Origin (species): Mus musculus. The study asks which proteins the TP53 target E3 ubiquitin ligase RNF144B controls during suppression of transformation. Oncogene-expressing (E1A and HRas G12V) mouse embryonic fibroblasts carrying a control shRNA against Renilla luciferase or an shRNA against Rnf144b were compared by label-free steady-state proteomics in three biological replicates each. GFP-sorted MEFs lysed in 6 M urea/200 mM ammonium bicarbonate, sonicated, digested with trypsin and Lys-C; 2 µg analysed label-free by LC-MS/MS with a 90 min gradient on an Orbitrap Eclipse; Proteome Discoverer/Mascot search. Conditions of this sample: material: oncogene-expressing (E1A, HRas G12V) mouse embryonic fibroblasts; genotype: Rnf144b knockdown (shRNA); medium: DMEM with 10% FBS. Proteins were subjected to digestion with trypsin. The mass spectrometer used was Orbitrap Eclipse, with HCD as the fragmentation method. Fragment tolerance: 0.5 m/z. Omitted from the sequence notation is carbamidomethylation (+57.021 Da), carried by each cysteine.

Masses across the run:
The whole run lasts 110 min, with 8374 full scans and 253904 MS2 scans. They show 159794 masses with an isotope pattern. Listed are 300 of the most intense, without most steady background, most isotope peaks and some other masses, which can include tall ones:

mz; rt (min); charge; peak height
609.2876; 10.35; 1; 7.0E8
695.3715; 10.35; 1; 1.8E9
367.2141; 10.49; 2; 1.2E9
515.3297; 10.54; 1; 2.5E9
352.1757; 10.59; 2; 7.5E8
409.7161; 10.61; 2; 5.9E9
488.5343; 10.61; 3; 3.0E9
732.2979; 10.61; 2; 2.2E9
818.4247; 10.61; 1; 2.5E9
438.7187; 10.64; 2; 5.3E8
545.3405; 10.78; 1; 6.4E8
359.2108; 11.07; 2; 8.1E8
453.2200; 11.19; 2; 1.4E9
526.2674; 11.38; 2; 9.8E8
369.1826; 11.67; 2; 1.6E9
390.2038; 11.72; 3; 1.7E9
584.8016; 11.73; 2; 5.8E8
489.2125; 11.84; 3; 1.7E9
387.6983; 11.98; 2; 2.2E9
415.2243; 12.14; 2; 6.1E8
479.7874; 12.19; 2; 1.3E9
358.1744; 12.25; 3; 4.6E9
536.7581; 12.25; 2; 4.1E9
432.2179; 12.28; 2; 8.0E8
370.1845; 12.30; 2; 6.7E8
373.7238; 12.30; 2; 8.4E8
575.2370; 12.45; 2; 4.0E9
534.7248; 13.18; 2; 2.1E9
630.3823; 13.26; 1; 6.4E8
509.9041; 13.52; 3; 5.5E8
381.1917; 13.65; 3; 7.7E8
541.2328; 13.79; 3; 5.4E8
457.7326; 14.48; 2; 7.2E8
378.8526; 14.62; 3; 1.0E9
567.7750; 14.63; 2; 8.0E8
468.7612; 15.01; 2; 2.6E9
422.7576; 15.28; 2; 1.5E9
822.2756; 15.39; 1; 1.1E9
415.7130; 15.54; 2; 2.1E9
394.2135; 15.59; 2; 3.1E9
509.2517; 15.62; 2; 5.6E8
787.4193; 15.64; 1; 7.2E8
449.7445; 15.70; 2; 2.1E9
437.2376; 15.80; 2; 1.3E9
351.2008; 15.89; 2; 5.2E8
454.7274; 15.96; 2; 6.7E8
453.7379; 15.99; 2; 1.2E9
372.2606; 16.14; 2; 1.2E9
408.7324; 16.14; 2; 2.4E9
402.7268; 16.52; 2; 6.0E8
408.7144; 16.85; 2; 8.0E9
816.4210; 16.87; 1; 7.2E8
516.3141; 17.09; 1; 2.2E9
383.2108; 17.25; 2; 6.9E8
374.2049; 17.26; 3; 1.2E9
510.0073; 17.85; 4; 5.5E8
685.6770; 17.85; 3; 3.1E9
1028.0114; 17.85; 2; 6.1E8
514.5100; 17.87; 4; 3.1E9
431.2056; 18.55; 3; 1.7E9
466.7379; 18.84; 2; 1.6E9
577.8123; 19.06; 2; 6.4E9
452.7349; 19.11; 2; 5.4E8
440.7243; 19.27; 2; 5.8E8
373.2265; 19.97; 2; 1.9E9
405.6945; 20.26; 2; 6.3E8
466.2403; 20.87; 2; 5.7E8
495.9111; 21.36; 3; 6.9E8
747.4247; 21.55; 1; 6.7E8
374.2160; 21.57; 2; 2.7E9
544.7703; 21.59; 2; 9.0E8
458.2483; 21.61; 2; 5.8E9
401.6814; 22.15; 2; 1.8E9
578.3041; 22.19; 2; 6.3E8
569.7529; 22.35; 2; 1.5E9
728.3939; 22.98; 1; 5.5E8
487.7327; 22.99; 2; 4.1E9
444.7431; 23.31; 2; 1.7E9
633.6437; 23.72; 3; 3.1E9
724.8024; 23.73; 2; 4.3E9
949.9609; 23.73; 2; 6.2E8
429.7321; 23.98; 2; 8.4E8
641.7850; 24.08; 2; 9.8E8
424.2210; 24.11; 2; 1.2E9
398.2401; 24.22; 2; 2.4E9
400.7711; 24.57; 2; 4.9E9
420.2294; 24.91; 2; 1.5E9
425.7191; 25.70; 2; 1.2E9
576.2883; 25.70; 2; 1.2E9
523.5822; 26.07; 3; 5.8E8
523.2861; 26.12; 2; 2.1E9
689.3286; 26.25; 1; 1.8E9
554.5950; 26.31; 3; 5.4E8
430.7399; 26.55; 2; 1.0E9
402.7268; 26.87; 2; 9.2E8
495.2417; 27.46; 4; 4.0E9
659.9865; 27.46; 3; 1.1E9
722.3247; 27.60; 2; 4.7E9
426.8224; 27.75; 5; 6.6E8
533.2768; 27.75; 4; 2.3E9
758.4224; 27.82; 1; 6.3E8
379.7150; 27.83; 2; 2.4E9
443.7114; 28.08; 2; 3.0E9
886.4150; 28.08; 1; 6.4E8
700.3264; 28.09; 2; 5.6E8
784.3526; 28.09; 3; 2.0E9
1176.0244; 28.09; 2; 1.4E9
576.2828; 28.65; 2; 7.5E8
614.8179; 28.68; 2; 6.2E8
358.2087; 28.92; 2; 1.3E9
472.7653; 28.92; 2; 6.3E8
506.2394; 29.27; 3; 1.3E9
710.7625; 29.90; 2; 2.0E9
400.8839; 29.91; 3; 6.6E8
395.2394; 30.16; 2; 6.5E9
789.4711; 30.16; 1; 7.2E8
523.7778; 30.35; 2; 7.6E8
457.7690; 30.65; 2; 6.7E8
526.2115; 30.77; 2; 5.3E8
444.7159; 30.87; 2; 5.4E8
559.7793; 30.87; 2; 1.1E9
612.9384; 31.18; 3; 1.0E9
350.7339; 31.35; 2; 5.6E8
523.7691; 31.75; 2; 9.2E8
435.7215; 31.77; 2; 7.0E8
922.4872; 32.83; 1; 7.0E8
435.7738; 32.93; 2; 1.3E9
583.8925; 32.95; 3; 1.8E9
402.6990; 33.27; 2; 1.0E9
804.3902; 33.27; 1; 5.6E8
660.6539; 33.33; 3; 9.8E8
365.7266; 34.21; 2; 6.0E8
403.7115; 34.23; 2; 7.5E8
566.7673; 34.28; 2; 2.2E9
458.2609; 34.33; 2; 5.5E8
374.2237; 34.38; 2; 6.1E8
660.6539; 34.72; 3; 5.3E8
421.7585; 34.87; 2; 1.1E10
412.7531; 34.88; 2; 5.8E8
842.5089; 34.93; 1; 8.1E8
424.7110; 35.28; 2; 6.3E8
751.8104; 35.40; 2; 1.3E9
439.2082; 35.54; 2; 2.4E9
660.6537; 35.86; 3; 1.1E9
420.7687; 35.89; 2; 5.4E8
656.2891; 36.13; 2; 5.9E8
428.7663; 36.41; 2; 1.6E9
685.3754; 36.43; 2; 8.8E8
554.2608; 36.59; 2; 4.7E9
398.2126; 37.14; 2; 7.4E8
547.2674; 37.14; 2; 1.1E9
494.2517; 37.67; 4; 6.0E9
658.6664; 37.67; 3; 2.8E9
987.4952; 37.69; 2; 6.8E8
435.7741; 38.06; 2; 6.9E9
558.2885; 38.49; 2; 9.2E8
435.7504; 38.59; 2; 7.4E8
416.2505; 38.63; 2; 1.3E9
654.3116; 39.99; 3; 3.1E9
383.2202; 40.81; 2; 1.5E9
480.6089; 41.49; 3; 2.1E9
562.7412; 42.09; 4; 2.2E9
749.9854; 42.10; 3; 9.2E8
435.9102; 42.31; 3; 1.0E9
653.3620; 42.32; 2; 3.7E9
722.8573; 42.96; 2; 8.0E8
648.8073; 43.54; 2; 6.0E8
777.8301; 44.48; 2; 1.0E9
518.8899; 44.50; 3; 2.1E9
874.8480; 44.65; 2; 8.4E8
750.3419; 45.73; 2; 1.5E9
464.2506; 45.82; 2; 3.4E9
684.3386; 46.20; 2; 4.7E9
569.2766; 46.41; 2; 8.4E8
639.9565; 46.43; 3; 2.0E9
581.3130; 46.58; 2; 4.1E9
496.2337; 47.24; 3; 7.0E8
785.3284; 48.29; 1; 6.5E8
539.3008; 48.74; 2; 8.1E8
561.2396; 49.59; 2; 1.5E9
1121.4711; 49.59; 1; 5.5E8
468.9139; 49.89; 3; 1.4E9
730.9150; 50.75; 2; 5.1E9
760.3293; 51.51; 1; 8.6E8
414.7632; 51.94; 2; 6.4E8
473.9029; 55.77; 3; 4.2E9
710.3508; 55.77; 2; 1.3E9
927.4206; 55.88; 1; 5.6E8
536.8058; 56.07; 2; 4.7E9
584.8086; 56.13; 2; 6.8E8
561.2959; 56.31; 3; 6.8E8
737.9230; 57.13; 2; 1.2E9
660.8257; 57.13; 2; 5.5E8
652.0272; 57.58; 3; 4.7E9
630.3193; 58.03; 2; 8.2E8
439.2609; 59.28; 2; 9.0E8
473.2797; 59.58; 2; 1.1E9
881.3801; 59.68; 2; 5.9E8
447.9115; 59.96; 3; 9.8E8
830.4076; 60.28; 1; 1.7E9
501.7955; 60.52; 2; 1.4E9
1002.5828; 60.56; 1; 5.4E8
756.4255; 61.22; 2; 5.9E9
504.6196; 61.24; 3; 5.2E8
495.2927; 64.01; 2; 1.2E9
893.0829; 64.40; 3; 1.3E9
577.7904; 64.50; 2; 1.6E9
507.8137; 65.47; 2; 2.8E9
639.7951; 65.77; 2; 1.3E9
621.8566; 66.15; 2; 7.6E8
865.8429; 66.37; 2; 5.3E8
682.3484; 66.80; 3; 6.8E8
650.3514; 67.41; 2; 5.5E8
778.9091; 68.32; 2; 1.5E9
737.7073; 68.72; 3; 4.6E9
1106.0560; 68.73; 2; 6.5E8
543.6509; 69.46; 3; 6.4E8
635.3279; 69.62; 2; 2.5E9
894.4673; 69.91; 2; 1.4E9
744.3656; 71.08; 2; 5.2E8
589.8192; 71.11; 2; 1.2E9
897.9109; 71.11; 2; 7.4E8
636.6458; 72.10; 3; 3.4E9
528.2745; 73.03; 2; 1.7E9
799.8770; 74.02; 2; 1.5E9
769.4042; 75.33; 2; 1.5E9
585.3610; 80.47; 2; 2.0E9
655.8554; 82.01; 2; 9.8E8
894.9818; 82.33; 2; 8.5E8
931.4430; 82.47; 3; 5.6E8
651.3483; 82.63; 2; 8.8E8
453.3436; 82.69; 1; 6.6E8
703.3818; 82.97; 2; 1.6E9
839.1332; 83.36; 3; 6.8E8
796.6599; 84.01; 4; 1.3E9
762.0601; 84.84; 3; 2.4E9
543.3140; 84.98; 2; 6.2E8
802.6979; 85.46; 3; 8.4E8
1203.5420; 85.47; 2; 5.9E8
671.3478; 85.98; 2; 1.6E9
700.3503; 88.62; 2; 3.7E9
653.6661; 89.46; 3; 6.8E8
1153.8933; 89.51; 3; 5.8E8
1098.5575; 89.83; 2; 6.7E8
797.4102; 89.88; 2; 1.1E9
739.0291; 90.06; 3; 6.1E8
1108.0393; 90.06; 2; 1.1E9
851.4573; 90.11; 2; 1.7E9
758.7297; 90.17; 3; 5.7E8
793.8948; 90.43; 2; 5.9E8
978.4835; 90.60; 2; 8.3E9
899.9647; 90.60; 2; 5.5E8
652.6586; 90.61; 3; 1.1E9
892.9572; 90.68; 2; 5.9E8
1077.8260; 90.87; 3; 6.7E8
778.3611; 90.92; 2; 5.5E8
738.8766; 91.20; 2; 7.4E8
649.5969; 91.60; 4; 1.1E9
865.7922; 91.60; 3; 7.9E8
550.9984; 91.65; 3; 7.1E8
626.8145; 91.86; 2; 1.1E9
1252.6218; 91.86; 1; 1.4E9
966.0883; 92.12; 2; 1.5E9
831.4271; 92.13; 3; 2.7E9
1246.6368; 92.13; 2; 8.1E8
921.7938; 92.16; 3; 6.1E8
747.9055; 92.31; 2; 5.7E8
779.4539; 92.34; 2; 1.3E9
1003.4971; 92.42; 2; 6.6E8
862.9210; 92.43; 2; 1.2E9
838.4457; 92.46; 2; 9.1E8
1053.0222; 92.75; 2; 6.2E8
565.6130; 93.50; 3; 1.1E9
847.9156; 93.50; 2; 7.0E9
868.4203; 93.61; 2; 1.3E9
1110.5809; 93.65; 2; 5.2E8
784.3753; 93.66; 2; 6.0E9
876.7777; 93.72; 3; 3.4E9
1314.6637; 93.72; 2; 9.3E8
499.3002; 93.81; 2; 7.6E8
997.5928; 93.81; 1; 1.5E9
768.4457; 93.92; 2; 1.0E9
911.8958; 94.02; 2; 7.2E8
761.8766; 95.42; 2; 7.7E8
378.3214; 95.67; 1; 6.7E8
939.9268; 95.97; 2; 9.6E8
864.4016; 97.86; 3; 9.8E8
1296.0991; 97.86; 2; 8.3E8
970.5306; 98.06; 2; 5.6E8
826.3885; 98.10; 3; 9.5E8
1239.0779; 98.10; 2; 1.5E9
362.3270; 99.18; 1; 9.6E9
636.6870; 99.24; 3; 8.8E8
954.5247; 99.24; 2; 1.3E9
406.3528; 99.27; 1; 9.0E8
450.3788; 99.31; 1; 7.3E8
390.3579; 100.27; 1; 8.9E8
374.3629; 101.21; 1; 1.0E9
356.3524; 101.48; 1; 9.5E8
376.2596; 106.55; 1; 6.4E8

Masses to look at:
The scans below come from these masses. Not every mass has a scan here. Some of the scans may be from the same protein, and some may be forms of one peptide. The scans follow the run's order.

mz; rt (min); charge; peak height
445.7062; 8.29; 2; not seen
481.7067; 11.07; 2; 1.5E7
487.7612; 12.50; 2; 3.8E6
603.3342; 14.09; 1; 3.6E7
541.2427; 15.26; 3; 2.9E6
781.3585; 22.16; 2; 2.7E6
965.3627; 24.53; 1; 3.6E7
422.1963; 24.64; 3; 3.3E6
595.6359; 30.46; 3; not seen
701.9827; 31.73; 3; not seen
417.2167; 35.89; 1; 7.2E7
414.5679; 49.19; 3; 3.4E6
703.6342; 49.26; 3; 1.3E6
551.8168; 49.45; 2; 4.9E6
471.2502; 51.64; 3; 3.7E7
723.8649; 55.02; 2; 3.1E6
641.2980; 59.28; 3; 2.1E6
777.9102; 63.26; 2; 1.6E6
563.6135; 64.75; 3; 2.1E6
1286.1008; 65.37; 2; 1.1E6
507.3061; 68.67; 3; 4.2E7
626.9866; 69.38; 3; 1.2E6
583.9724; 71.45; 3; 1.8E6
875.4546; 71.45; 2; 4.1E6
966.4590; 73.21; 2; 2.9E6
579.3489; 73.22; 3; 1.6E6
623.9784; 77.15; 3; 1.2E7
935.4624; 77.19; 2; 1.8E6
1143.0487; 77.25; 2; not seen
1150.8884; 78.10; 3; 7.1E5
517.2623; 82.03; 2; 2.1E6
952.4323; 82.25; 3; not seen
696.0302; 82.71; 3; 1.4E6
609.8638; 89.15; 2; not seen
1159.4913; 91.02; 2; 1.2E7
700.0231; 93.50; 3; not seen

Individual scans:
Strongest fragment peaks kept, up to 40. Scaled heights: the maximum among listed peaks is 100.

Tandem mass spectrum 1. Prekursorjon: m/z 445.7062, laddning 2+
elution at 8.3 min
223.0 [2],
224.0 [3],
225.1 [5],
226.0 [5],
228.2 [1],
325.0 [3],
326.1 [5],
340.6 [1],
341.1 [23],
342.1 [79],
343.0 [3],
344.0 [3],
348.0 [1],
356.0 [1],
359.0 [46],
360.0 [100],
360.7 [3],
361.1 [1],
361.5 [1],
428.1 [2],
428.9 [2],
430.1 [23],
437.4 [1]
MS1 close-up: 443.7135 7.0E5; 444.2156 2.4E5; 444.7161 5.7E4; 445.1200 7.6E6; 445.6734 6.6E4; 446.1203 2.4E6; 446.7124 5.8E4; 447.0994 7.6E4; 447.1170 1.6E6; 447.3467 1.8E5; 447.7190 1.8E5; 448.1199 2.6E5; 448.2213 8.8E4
Fragment matches: 342.1 = y3-H2O or b4-H2O | 360.0 = y3 or b4
Matches:
1) QSSGNGMIP	50%

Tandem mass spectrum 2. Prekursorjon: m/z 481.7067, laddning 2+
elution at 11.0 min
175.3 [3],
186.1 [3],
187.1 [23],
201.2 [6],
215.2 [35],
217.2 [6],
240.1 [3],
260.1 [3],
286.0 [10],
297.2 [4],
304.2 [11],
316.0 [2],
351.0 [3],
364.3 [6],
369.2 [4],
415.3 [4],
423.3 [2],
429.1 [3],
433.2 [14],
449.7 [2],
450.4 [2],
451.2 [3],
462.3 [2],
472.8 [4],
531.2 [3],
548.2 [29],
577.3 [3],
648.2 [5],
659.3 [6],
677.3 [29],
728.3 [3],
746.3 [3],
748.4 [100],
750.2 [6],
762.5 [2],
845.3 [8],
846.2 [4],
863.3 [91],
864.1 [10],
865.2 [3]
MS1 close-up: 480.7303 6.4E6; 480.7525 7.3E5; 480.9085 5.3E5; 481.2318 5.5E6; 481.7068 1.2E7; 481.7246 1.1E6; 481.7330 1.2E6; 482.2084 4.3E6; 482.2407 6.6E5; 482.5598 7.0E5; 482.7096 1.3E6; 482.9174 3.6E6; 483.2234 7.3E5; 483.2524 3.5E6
Fragment matches: 304.2 = y2 | 433.2 = y3 | 548.2 = y4 | 677.3 = y5 | 748.4 = y6 | 863.3 = y7 | 215.2 = b2 | 286.0 = b3 | 531.2 = y4-NH3 | 845.3 = y7-H2O | 187.1 = a2 | 472.8 = precursor-H2O 2+ | 846.2 = y7-H2O M+1
Matches:
1) VDAEDEER	99%

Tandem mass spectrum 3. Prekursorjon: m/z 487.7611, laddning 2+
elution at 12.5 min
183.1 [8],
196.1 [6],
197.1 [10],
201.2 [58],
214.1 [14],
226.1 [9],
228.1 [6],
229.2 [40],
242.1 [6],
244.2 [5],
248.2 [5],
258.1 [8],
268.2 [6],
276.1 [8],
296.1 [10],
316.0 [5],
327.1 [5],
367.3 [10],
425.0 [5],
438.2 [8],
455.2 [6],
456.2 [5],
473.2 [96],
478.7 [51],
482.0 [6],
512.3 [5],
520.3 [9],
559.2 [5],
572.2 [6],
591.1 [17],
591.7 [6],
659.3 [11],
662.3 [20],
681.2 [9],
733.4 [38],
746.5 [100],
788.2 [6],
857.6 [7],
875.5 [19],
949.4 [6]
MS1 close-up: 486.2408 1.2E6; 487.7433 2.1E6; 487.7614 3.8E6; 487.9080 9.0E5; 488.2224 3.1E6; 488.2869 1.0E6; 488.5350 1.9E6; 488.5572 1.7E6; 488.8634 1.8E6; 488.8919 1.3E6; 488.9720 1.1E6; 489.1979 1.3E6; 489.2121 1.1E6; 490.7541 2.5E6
Fragment matches: 248.2 = y2 | 473.2 = y4 | 572.2 = y5 | 659.3 = y6 | 746.5 = y7 | 875.5 = y8 | 438.2 = y8 2+ | 229.2 = b2 | 316.0 = b3 | 455.2 = y4-H2O | 857.6 = y8-H2O | 201.2 = a2 | 478.7 = precursor-H2O 2+
Matches:
1) VESSVPQTK	99%

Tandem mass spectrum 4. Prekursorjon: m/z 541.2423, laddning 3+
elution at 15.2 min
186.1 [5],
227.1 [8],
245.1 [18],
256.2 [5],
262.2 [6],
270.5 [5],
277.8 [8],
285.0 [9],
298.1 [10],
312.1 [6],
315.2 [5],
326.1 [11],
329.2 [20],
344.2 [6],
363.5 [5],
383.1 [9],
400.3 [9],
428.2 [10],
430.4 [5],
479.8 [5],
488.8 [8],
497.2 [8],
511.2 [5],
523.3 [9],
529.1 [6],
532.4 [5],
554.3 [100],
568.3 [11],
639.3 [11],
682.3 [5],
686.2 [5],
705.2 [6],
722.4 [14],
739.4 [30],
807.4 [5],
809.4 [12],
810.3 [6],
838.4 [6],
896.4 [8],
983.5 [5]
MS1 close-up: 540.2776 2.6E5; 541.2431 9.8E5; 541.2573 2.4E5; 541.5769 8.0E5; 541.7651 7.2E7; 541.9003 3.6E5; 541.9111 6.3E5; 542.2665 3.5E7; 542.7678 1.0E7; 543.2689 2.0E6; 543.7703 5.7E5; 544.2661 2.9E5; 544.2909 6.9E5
Fragment matches: 722.4 = y6 | 809.4 = y7 | 896.4 = y8 | 983.5 = y9 | 312.1 = b3 | 497.2 = b5 | 568.3 = b6 | 285.0 = b6 2+ | 639.3 = b7 | 705.2 = y6-NH3 | 554.3 = y11-H2O 2+ | 810.3 = y7 M+1
Matches:
1) SHSQGAASSSSEDLMK	99%

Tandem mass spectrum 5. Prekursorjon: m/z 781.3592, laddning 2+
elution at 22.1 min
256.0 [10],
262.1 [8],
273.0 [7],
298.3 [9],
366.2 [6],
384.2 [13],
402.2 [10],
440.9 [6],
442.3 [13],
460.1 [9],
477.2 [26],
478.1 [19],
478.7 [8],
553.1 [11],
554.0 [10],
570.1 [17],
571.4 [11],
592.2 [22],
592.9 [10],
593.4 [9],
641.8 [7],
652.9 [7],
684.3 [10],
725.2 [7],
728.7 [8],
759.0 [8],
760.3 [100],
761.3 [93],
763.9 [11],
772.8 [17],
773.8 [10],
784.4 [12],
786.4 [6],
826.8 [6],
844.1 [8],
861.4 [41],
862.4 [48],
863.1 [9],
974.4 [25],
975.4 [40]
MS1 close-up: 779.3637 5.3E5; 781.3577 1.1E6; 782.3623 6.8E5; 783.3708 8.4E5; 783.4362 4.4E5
Fragment matches: 262.1 = y2 | 477.2 = y4 | 592.2 = y5 | 760.3 = y7 | 861.4 = y8 | 974.4 = y9 | 402.2 = b4 | 478.7 = y9-H2O 2+ | 256.0 = b3-H2O | 384.2 = b4-H2O | 570.1 = b6-H2O | 684.3 = b7-NH3
Matches:
1) EGSQGELTPAN(deam)SQSR	90%
2) EGSQGELTPANSQ(deam)SR	10%
Same sequence; the site is what is uncertain.

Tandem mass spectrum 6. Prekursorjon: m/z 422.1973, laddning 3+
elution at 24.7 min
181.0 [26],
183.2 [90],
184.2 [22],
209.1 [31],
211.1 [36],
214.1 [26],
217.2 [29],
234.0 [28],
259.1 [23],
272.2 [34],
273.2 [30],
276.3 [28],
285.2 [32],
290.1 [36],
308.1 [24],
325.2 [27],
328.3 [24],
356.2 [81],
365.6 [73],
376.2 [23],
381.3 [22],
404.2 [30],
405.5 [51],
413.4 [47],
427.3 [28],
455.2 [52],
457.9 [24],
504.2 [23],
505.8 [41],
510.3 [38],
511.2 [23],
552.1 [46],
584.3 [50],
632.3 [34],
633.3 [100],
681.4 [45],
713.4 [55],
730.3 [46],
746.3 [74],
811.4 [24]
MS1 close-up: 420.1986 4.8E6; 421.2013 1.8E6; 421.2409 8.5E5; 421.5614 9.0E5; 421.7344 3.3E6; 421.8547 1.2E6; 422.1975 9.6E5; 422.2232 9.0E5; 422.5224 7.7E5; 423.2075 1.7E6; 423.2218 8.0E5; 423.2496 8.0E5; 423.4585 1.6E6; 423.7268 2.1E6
Fragment matches: 290.1 = y2 | 211.1 = y3 2+ | 552.1 = y4 | 681.4 = y5 | 405.5 = y6 2+ | 285.2 = b2 | 356.2 = b3 | 584.3 = b5 | 713.4 = b6 | 455.2 = b4 or y7 2+
Matches:
1) RQAVEEMMDR	99%

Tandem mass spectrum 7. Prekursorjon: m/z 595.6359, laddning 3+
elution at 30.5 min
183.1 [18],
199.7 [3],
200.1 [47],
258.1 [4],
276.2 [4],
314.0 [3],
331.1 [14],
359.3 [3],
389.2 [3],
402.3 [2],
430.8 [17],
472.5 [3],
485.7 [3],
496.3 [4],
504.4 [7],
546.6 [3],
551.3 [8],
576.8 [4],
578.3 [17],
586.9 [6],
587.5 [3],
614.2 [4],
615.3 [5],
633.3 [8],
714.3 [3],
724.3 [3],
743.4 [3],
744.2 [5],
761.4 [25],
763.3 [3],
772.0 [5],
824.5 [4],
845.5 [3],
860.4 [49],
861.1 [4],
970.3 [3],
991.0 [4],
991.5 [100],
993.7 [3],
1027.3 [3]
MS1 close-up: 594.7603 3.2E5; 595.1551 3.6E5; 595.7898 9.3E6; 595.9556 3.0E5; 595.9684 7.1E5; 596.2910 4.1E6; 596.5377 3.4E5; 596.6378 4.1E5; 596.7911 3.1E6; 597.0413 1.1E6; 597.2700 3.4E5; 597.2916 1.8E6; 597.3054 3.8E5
Fragment matches: 276.2 = y2 | 763.3 = y6 | 860.4 = y7 | 430.8 = y7 2+ | 614.2 = b6 | 824.5 = b8 | 258.1 = y2-H2O
Matches:
1) KIDGAEPLTPQETEEK	90%

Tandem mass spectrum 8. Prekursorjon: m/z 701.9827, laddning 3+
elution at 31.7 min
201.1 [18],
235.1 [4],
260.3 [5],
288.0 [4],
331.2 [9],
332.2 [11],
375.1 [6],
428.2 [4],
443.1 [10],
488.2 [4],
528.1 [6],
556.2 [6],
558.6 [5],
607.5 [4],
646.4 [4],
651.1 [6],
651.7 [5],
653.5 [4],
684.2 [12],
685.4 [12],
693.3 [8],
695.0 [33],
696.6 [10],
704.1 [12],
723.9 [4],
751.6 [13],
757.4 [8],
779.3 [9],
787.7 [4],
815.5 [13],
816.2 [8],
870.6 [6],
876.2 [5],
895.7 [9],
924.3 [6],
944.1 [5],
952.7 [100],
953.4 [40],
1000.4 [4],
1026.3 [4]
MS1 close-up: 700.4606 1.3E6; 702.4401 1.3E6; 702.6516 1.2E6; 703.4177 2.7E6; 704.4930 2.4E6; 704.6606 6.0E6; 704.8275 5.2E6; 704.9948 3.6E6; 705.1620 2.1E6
Fragment matches: 260.3 = y4 2+ | 779.3 = y6 | 1026.3 = y8 | 646.4 = y11 2+ | 695.0 = y12 2+ | 751.6 = y13 2+ | 815.5 = y15 2+ | 895.7 = y16 2+ | 952.7 = y18 2+ | 201.1 = b2
Matches:
1) TVGGCGALPHGASCPYSQER	99%

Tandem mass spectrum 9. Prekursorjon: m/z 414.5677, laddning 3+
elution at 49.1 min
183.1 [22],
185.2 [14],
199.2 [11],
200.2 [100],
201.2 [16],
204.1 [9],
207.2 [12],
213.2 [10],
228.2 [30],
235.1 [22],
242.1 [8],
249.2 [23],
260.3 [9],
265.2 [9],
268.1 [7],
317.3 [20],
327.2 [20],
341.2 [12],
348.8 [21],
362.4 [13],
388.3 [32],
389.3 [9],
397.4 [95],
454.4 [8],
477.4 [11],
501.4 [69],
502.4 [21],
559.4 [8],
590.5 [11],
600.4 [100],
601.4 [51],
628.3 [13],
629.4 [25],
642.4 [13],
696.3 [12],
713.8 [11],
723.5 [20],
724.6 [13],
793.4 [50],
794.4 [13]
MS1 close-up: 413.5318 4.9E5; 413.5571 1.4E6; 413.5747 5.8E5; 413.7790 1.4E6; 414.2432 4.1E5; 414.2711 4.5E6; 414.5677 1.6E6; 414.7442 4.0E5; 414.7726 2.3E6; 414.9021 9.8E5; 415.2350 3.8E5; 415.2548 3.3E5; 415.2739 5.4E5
Fragment matches: 204.1 = y2 | 317.3 = y3 | 559.4 = y5 | 696.3 = y6 | 348.8 = y6 2+ | 793.4 = y7 | 397.4 = y7 2+ | 388.3 = y7-H2O 2+ | 794.4 = y7 M+1
Matches:
1) TAYLPHELLGK	75%

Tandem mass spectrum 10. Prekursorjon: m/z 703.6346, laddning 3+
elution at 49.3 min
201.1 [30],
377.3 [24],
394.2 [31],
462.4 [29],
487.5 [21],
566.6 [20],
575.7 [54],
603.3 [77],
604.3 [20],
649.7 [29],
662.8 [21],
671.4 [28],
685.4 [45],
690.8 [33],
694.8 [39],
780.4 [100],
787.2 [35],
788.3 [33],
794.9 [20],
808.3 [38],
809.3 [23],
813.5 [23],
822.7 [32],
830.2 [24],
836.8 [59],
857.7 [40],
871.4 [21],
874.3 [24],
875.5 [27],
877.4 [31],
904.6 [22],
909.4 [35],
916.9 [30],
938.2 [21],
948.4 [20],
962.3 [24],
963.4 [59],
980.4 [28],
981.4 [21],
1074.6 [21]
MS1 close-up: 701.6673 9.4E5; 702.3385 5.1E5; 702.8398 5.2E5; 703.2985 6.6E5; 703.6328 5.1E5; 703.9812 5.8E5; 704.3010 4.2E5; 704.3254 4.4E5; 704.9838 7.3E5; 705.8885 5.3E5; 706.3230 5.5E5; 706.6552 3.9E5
Fragment matches: 575.7 = y5 | 690.8 = y6 | 857.7 = y15 2+ | 875.5 = b15 2+
Matches:
1) FSCPPHFTEMSPDSEPSR via the M+1 peak	99%

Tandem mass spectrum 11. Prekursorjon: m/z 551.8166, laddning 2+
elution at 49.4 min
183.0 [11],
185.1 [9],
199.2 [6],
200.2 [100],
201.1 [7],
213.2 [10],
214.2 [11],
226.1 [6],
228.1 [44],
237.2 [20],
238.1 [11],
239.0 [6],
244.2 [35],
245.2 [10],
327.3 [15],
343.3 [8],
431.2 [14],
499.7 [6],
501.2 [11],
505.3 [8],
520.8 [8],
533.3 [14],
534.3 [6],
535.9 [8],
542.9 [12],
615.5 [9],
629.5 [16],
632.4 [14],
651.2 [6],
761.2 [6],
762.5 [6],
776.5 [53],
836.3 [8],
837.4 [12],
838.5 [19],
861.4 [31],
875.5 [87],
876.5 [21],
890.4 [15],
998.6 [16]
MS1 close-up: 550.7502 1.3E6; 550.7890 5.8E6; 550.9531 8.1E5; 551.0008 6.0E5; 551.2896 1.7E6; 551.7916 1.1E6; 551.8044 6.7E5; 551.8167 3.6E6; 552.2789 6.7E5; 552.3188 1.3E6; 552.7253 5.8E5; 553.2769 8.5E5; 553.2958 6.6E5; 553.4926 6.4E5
Fragment matches: 244.2 = y2 | 343.3 = y3 | 501.2 = y5 | 629.5 = y6 | 776.5 = y7 | 875.5 = y8 | 228.1 = b2 | 327.3 = b3 | 226.1 = y2-H2O | 200.2 = a2 | 542.9 = precursor-H2O 2+ | 876.5 = y8 M+1
Matches:
1) NIVFQSAVPK	99%

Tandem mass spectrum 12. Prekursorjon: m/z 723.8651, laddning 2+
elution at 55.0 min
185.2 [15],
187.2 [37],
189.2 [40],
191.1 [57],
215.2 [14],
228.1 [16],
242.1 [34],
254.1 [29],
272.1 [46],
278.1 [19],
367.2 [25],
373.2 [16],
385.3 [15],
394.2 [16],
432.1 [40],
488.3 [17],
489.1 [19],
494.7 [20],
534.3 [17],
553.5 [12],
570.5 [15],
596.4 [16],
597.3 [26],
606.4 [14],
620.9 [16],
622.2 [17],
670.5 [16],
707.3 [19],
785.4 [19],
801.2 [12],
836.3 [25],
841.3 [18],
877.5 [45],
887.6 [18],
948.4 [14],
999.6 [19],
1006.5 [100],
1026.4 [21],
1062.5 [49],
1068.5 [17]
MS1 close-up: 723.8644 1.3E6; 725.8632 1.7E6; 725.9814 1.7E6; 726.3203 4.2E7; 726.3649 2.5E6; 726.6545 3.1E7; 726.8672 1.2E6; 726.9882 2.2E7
Fragment matches: 191.1 = y2 | 278.1 = y3 | 948.4 = y9 | 1062.5 = y10 | 272.1 = b3 | 385.3 = b4 | 570.5 = b6 | 1006.5 = b10 | 254.1 = b3-H2O | 367.2 = b4-H2O | 877.5 = y8 or b9
Matches:
1) GITINAAHVEYSTA	99%

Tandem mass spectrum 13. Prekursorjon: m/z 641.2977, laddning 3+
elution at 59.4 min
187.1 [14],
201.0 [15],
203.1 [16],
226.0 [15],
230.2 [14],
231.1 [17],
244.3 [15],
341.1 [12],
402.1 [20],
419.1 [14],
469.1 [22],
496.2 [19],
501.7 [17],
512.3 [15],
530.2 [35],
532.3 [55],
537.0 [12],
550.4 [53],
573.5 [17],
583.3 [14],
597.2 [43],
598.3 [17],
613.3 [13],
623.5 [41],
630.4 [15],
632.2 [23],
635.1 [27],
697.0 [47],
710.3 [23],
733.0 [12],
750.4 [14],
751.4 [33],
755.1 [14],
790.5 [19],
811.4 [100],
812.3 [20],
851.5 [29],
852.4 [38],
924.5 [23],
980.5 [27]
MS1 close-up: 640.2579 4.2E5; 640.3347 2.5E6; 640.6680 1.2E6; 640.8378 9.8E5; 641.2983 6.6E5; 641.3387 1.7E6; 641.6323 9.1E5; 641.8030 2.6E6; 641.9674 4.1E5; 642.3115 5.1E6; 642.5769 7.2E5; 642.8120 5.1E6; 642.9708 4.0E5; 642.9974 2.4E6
Fragment matches: 496.2 = y4 | 597.2 = y5 | 710.3 = y6 | 811.4 = y7 | 924.5 = y8 | 697.0 = y12 2+ | 231.1 = b2 | 402.1 = b4 | 530.2 = b5 | 755.1 = b7 | 203.1 = a2 | 598.3 = y5 M+1 | 812.3 = y7 M+1
Matches:
1) DDGNQPQDQITITGYEK	99%

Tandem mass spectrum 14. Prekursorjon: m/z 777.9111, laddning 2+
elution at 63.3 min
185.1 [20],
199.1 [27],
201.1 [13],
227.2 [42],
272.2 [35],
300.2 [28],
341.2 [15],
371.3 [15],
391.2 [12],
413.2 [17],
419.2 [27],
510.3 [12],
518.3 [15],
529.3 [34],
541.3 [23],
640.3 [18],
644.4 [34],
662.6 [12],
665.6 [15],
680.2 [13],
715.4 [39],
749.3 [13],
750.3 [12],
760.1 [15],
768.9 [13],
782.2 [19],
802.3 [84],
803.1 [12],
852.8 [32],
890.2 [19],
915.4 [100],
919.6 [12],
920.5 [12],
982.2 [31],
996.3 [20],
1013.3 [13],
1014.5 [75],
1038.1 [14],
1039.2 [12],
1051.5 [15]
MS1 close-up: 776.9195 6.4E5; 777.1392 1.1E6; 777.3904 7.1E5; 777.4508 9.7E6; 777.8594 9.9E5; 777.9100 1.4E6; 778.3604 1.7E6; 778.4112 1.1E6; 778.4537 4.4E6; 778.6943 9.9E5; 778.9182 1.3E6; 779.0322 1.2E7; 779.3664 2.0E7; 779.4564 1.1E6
Fragment matches: 529.3 = y5 | 644.4 = y6 | 715.4 = y7 | 802.3 = y8 | 915.4 = y9 | 1014.5 = y10 | 300.2 = b3 | 413.2 = b4 | 541.3 = b5 | 640.3 = b6 | 272.2 = y2 or a3 | 768.9 = precursor-H2O 2+
Matches:
1) AVELQVLSAN(deam)GAEPR	98%

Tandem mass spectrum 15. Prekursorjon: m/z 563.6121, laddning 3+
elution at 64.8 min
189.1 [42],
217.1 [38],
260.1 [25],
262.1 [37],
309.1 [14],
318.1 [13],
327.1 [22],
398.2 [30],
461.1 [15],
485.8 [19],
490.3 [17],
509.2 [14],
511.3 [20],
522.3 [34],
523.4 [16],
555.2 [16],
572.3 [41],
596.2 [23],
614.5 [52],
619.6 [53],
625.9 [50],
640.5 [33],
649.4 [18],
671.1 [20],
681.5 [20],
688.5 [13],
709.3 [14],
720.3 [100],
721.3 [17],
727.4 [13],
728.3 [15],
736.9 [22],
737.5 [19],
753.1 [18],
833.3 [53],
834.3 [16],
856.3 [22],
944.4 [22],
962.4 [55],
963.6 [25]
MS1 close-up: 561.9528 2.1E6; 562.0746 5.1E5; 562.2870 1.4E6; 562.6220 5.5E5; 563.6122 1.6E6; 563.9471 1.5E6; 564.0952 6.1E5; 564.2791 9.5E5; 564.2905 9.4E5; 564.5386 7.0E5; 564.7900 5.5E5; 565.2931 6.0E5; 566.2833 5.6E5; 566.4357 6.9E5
Fragment matches: 260.1 = y2 | 490.3 = y4 | 720.3 = y6 | 833.3 = y7 | 962.4 = y8 | 688.5 = y12 2+ | 736.9 = y13 2+ | 217.1 = b2 | 727.4 = b7 | 856.3 = b8 | 944.4 = y8-H2O | 596.2 = b6-H2O | 709.3 = b7-H2O | 189.1 = a2 | 721.3 = y6 M+1 | 834.3 = y7 M+1 | 963.6 = y8 M+1
Matches:
1) SEPTQALELTEDDIK	99%

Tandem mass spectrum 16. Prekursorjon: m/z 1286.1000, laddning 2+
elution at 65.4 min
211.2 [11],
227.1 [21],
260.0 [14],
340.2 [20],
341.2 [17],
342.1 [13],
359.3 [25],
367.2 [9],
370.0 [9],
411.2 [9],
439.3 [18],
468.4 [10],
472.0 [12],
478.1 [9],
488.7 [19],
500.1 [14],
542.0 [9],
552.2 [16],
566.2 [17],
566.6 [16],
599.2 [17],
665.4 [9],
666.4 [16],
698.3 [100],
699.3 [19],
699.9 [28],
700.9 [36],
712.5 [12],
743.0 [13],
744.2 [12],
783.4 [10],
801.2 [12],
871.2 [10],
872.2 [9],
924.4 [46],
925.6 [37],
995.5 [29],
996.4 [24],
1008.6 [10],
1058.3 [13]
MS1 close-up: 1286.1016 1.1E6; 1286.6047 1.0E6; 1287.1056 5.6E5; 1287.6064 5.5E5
Fragment matches: 260.0 = y2 | 359.3 = y3 | 698.3 = y6 | 924.4 = y8 | 995.5 = y9 | 542.0 = b5 | 599.2 = b6 | 801.2 = b8 | 1058.3 = b10 | 783.4 = b8-H2O | 699.3 = y6 M+1
Matches:
1) AEDPEGTTEQETGGSSAPEPLEVIK	90%

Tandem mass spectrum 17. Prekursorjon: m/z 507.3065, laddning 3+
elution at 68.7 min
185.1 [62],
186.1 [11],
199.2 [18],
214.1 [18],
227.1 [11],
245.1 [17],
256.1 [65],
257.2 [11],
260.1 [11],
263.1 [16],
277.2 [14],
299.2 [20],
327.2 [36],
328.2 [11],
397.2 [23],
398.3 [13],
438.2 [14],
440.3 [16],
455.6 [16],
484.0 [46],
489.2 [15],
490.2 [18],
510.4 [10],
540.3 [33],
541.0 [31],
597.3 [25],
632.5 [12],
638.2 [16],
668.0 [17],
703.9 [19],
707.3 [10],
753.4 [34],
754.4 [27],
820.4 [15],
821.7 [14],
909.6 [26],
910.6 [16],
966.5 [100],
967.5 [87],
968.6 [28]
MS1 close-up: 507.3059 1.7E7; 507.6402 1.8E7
Fragment matches: 260.1 = y2 | 397.2 = y3 | 199.2 = y3 2+ | 510.4 = y4 | 753.4 = y6 | 909.6 = y8 | 455.6 = y8 2+ | 966.5 = y9 | 484.0 = y9 2+ | 540.3 = y10 2+ | 597.3 = y11 2+ | 632.5 = y12 2+ | 668.0 = y13 2+ | 703.9 = y14 2+ | 185.1 = b2 | 256.1 = b3 | 327.2 = b4 | 440.3 = b5 | 299.2 = a4 | 910.6 = y8 M+1
Matches:
1) LAAAILGGVDQIHIK via the M+1 peak	90%

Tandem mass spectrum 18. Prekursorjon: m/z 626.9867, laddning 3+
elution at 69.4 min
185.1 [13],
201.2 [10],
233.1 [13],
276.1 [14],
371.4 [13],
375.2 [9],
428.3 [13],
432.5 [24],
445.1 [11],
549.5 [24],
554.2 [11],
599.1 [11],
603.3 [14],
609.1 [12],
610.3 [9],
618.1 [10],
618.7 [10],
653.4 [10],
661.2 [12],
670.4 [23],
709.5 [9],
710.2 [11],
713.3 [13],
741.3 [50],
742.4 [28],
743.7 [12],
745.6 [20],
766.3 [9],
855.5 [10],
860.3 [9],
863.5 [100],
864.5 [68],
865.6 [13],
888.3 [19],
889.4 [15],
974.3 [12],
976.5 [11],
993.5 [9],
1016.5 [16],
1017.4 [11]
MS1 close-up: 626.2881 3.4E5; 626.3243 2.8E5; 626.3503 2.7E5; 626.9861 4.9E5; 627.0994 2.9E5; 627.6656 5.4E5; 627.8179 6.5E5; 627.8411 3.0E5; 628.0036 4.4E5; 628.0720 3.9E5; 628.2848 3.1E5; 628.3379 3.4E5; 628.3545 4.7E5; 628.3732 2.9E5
Fragment matches: 375.2 = y3 | 603.3 = y5 | 766.3 = y6 | 863.5 = y7 | 432.5 = y7 2+ | 428.3 = b4 | 670.4 = b8 | 741.3 = b9 | 371.4 = b9 2+ | 888.3 = b10 | 445.1 = b10 2+ | 1016.5 = b11 | 742.4 = b9 M+1 | 864.5 = y7 M+1 | 1017.4 = b11 M+1
Matches:
1) RVGDGAGGAFQPYLDSLR	90%

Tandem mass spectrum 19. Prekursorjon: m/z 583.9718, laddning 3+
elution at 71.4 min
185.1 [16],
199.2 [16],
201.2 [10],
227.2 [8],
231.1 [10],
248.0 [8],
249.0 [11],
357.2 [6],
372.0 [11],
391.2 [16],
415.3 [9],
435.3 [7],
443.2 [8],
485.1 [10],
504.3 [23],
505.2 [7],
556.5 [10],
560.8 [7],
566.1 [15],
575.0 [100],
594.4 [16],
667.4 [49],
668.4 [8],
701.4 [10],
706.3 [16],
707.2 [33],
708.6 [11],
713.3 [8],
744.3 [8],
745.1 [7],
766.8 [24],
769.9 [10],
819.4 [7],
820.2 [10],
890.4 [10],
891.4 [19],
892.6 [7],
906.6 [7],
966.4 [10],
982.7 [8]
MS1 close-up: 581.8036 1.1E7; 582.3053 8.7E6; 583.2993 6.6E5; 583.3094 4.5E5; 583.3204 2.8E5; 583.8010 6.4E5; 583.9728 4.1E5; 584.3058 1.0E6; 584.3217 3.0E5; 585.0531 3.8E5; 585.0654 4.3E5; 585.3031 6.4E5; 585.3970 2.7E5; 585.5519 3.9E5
Fragment matches: 391.2 = y3 | 504.3 = y4 | 667.4 = y5 | 819.4 = y14 2+ | 227.2 = b2 | 713.3 = b6 | 357.2 = b6 2+ | 906.6 = y8-H2O | 199.2 = a2 | 505.2 = y4 M+1 | 668.4 = y5 M+1
Matches:
1) LLQNEDLGTVYLSER	99%

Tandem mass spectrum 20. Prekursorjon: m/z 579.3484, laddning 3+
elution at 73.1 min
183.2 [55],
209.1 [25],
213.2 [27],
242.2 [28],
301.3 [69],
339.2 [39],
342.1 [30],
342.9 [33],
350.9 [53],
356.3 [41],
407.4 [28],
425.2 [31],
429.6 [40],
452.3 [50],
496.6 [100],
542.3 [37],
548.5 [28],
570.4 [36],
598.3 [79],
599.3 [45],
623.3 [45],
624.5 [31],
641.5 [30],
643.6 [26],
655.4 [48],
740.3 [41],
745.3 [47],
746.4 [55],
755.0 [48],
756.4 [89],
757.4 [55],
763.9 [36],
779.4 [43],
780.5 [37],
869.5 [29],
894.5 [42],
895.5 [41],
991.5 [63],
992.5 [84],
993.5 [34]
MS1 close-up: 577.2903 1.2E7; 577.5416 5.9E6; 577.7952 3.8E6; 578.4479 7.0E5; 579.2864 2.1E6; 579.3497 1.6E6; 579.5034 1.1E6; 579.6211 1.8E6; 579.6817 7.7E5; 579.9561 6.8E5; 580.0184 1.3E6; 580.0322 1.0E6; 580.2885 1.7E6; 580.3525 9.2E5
Fragment matches: 301.3 = y3 | 542.3 = y5 | 641.5 = y6 | 756.4 = y7 | 869.5 = y8 | 763.9 = y14 2+ | 339.2 = b3 | 452.3 = b4 | 548.5 = b10 2+ | 598.3 = b11 2+ | 183.2 = a2 | 757.4 = y7 M+1
Matches:
1) PIQIINSTIDVLKPGK	99%

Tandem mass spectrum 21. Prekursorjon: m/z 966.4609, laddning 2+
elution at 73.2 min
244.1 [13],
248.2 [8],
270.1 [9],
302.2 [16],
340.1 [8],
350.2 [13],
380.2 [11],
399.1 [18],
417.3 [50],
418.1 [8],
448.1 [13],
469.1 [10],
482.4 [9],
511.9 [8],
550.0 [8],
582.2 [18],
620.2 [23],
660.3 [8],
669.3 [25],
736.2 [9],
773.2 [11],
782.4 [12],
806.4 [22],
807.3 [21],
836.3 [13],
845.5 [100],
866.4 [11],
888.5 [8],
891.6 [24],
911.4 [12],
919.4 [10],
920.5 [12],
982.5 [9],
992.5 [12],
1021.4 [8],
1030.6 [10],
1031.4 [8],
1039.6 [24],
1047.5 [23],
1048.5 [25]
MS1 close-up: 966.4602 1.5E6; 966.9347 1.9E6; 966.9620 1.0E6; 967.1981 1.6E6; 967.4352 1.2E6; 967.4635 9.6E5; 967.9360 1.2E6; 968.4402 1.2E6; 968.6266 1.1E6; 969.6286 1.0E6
Fragment matches: 448.1 = y3 | 620.2 = y5 | 806.4 = y7 | 919.4 = y8 | 1047.5 = y9 | 417.3 = b4 | 270.1 = b3-H2O | 399.1 = b4-H2O | 418.1 = b4 M+1
Matches:
1) DATEIQNIQIADGDICR	90%

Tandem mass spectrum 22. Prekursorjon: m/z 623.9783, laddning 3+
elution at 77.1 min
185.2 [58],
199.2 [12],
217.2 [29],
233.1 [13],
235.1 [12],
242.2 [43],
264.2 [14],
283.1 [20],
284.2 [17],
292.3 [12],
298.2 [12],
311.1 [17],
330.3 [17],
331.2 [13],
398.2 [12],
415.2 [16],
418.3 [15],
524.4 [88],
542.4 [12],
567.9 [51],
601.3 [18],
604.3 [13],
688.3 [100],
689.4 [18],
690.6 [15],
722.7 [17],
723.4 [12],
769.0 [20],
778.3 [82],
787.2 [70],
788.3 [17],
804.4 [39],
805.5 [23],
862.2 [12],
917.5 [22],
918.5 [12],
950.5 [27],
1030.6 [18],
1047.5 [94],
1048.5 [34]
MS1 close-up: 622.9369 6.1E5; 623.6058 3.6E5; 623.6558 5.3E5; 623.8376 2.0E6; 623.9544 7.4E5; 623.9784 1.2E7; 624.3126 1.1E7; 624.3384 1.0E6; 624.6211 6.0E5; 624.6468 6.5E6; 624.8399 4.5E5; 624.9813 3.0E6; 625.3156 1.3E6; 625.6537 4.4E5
Fragment matches: 284.2 = y2 | 415.2 = y3 | 601.3 = y5 | 688.3 = y6 | 950.5 = y8 | 1047.5 = y9 | 524.4 = y9 2+ | 567.9 = y10 2+ | 722.7 = y12 2+ | 787.2 = y13 2+ | 185.2 = b2 | 298.2 = b3 | 542.4 = b9 2+ | 398.2 = y3-NH3 or a4 | 689.4 = y6 M+1 | 1048.5 = y9 M+1
Matches:
1) ALIQYFSPYVSADMHK	99%

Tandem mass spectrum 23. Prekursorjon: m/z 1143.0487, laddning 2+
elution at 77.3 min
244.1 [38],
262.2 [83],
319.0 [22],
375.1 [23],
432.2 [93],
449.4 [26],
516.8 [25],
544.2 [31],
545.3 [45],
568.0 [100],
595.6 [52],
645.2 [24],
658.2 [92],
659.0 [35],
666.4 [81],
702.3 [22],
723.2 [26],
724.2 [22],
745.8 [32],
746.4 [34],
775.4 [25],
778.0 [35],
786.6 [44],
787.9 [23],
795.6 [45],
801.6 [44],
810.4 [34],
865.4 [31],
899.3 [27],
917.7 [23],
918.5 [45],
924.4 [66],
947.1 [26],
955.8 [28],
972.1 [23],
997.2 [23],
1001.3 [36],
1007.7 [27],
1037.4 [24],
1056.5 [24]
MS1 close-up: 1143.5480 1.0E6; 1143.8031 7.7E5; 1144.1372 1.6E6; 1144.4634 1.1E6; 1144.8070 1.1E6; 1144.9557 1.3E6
Fragment matches: 262.2 = y2 | 375.1 = y3 | 432.2 = y4 | 666.4 = y6 | 795.6 = y7 | 924.4 = y8 | 1037.4 = y9 | 244.1 = b2 | 544.2 = b6 | 658.2 = b7 | 918.5 = b9 | 810.4 = b15 2+ | 955.8 = b18 2+
Matches:
1) RSGSGVNPYCGLIEEAYGLDK	99%

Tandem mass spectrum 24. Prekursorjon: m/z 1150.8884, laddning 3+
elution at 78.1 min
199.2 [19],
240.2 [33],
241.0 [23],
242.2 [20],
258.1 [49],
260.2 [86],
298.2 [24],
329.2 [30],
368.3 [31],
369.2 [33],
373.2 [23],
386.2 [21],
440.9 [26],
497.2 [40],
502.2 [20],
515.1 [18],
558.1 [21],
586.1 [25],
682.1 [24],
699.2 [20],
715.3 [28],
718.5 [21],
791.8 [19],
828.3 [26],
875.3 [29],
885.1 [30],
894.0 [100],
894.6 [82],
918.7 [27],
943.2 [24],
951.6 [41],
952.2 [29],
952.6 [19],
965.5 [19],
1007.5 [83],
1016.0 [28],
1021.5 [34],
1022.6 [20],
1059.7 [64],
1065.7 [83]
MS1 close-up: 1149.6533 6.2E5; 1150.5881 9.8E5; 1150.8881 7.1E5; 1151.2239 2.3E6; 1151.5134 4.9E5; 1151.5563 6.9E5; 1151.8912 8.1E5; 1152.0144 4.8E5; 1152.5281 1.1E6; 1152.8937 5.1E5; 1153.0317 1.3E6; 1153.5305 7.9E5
Fragment matches: 260.2 = y2 | 373.2 = y3 | 502.2 = y4 | 718.5 = y6 | 715.3 = y12 2+ | 894.0 = y15 2+ | 951.6 = y16 2+ | 791.8 = y20 3+ | 875.3 = y22 3+ | 258.1 = b2 | 386.2 = b3 | 515.1 = b4 | 586.1 = b5 | 699.2 = b6 | 828.3 = b7 | 965.5 = b8 | 497.2 = b4-H2O | 682.1 = b6-NH3
Matches:
1) EQQEAIEHIDEVQN(deam)EIDRLNEQASEEILK	85%
2) EQQEAIEHIDEVQNEIDRLN(deam)EQASEEILK	5%
Same sequence; the site is what is uncertain.

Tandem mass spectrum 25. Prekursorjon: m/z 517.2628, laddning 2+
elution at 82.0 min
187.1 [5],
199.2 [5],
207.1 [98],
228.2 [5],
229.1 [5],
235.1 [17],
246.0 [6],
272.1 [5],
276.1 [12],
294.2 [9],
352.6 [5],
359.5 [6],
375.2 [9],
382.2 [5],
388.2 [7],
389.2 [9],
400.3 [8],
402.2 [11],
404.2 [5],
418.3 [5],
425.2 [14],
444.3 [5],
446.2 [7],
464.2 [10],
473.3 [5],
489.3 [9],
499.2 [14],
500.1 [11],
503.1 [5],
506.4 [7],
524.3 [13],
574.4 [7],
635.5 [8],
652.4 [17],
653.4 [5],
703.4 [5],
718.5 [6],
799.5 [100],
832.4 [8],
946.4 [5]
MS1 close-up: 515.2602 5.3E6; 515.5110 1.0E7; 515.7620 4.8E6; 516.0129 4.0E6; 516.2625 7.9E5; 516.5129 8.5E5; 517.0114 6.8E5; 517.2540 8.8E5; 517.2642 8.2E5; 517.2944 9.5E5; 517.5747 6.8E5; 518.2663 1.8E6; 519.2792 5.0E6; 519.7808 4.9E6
Fragment matches: 294.2 = y2 | 425.2 = y3 | 524.3 = y4 | 652.4 = y5 | 799.5 = y6 | 400.3 = y6 2+ | 946.4 = y7 | 235.1 = b2 | 382.2 = b3 | 207.1 = a2 | 653.4 = y5 M+1
Matches:
1) SFFQVMFK	99%

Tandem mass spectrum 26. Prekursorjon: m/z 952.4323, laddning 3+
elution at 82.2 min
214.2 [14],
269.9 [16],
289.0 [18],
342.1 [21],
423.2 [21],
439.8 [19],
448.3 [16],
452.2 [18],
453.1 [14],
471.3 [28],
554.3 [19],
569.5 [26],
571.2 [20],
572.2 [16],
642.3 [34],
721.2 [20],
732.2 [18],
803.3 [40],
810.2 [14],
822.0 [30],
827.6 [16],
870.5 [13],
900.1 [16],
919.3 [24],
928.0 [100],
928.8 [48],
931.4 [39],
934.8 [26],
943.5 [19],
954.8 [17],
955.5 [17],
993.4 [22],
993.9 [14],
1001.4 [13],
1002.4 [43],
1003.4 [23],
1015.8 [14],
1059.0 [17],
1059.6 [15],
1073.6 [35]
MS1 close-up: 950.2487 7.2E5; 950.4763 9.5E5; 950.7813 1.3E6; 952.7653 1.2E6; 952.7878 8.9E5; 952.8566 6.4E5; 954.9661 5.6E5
Fragment matches: 569.5 = y5 | 732.2 = y6 | 803.3 = y7 | 931.4 = y8 | 1002.4 = y9 | 1073.6 = y10 | 642.3 = y12 2+ | 822.0 = y15 2+ | 928.0 = y17 2+ | 993.4 = y18 2+ | 1059.0 = y19 2+ | 448.3 = b4 | 1001.4 = b8 | 721.2 = b6-H2O | 870.5 = b7 or y16-H2O 2+ | 1003.4 = y9 M+1
Matches:
1) SSLCQYMMPDEETPLAAQAYGLSHR	99%

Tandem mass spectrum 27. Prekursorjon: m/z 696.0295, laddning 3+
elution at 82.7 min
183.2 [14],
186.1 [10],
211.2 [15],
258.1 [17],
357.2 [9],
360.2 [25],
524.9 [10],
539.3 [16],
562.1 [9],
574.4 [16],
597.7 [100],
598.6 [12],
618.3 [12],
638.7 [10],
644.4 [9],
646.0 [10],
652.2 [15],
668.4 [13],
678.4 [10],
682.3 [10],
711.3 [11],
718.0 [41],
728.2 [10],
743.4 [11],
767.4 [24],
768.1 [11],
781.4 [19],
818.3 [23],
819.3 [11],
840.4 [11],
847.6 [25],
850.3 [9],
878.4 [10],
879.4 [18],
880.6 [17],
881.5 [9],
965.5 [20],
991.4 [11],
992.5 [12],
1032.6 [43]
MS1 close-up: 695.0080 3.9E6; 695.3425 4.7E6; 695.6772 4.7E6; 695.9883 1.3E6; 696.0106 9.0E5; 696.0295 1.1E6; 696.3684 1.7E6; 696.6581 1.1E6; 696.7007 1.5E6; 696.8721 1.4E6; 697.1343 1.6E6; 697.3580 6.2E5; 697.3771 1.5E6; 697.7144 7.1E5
Fragment matches: 644.4 = y5 | 743.4 = y6 | 574.4 = y10 2+ | 618.3 = y11 2+ | 682.3 = y12 2+ | 718.0 = y13 2+ | 767.4 = y14 2+ | 847.6 = y15 2+ | 597.7 = y16 3+ | 183.2 = b2 | 652.2 = b6
Matches:
1) (pyro)-QALPCVAESPAVHVEVLQR	99%

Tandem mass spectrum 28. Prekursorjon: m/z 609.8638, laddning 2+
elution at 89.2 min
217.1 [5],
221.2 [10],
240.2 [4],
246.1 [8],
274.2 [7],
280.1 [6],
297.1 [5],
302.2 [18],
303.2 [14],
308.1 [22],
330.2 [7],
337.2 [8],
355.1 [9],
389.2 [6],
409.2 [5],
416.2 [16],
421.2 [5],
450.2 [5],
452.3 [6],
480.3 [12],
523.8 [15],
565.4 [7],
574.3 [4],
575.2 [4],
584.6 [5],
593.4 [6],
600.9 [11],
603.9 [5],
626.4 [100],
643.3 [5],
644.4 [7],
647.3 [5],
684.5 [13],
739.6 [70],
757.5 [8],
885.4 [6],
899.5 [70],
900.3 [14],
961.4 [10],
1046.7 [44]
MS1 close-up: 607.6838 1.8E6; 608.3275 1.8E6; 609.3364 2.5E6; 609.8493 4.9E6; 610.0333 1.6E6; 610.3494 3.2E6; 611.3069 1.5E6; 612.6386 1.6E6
Fragment matches: 416.2 = y3 | 644.4 = y5 | 757.5 = y6 | 480.3 = y8 2+ | 330.2 = b3-H2O | 899.5 = b8-NH3 | 600.9 = precursor-H2O 2+
Matches:
1) FLSNILDIKR	95%

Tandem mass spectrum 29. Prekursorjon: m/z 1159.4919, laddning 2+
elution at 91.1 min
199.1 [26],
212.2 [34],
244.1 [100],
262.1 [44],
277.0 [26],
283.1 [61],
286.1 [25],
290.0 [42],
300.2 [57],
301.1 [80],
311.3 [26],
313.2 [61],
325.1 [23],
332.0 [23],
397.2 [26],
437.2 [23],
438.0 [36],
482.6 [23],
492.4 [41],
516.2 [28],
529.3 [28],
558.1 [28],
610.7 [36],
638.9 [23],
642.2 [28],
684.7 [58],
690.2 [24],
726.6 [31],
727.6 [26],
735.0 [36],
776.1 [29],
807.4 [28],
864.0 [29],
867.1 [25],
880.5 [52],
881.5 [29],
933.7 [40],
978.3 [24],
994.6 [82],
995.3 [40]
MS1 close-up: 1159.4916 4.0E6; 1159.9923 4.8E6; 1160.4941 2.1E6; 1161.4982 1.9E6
Fragment matches: 313.2 = y2 | 244.1 = b2 | 301.1 = b3 | 529.3 = b5 | 642.2 = b6 | 880.5 = b8 | 994.6 = b9 | 735.0 = b13 2+ | 283.1 = b3-H2O | 397.2 = b4-NH3 | 881.5 = b8 M+1
Matches:
1) NEGIDLTHNPEFTTCEFYM	99%

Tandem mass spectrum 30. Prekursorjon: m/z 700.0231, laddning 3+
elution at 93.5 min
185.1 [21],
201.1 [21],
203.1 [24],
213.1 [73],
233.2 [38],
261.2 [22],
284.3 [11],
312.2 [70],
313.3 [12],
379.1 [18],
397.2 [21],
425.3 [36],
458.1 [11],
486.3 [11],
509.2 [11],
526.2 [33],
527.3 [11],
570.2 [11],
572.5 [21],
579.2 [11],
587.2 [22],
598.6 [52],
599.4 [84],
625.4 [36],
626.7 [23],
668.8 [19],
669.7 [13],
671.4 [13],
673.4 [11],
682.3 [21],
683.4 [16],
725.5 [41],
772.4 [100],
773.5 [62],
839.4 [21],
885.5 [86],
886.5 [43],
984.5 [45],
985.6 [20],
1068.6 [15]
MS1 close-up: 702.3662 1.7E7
Fragment matches: 839.4 = y8 | 570.2 = y10 2+ | 486.3 = y13 3+ | 984.5 = y18 2+ | 397.2 = b4 | 261.2 = y2-NH3 | 379.1 = b4-H2O
Matches:
1) EGLPLMVFANWRGFSGGMK via the M+1 peak	30%
2) KDIDLGPVM(ox)EGGPVGAGDVQK	5%
Another sequence also explains some of the peaks.

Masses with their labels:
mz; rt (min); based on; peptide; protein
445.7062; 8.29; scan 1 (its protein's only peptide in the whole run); QSSGNGMIP (uncertain); Uncharacterized protein (Q9D545), if the peptide is right (rests on one peptide)
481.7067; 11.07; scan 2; VDAEDEER; Tsr1
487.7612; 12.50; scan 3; VESSVPQTK; Myd88
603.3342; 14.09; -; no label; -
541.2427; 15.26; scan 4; SHSQGAASSSSEDLMK; Gga1
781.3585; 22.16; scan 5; EGSQGELTPAN(deam)SQSR (site uncertain); Gps1
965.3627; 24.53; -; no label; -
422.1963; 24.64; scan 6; RQAVEEMMDR; Shtn1
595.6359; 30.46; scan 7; KIDGAEPLTPQETEEK; Smarca1
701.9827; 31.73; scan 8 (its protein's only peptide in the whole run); TVGGCGALPHGASCPYSQER; Ankrd52 (rests on one peptide)
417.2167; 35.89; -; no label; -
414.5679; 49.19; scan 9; TAYLPHELLGK (uncertain); Dap3, if the peptide is right
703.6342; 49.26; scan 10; FSCPPHFTEMSPDSEPSR via the M+1 peak; Polr1g
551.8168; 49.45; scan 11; NIVFQSAVPK; Gga1
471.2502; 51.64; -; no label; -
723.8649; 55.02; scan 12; GITINAAHVEYSTA; Tufm
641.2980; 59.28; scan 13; DDGNQPQDQITITGYEK; Hdlbp
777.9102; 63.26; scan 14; AVELQVLSAN(deam)GAEPR; Hspbap1
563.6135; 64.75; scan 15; SEPTQALELTEDDIK; Txnl1
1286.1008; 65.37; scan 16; AEDPEGTTEQETGGSSAPEPLEVIK; Klhdc4
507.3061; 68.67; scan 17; LAAAILGGVDQIHIK via the M+1 peak; Fbl (or a close relative)
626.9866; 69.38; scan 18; RVGDGAGGAFQPYLDSLR; Srprb
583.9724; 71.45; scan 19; LLQNEDLGTVYLSER; Tsr1
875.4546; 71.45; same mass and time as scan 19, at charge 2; LLQNEDLGTVYLSER; Tsr1
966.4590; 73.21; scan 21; DATEIQNIQIADGDICR; Vps26c
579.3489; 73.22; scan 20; PIQIINSTIDVLKPGK; Vps26c
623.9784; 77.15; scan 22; ALIQYFSPYVSADMHK; Gps1
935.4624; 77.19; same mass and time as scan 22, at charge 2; ALIQYFSPYVSADMHK; Gps1
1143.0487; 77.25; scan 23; RSGSGVNPYCGLIEEAYGLDK; Kpna6
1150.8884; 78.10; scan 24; EQQEAIEHIDEVQN(deam)EIDRLNEQASEEILK (site uncertain); Set
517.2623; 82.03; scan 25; SFFQVMFK; Rcl1
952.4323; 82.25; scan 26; SSLCQYMMPDEETPLAAQAYGLSHR; Pex3
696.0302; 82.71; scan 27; (pyro)-QALPCVAESPAVHVEVLQR; Trip13
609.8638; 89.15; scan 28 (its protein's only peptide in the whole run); FLSNILDIKR; Fat2 (rests on one peptide)
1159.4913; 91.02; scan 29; NEGIDLTHNPEFTTCEFYM; Kars1
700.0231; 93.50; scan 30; EGLPLMVFANWRGFSGGMK via the M+1 peak (only a guess); Acaca, if the peptide is right

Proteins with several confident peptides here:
- Scans 2 and 19: 2 peptides of Pre-rRNA-processing protein TSR1 homolog (Tsr1, Q5SWD9). These scans cover residues 102-116 and 462-469 of its 803 residues.
- Scans 4 and 11: 2 peptides of ADP-ribosylation factor-binding protein GGA1 (Gga1, Q8R0H9). These scans cover residues 234-249 and 553-562 of its 635 residues.
- Scans 5 and 22: 2 peptides of COP9 signalosome complex subunit 1 (Gps1, Q99LD4). These scans cover residues 353-368 and 452-466 of its 471 residues.
- Scans 20 and 21: 2 peptides of Vacuolar protein sorting-associated protein 26C (Vps26c, O35075). These scans cover residues 68-83 and 228-244 of its 297 residues.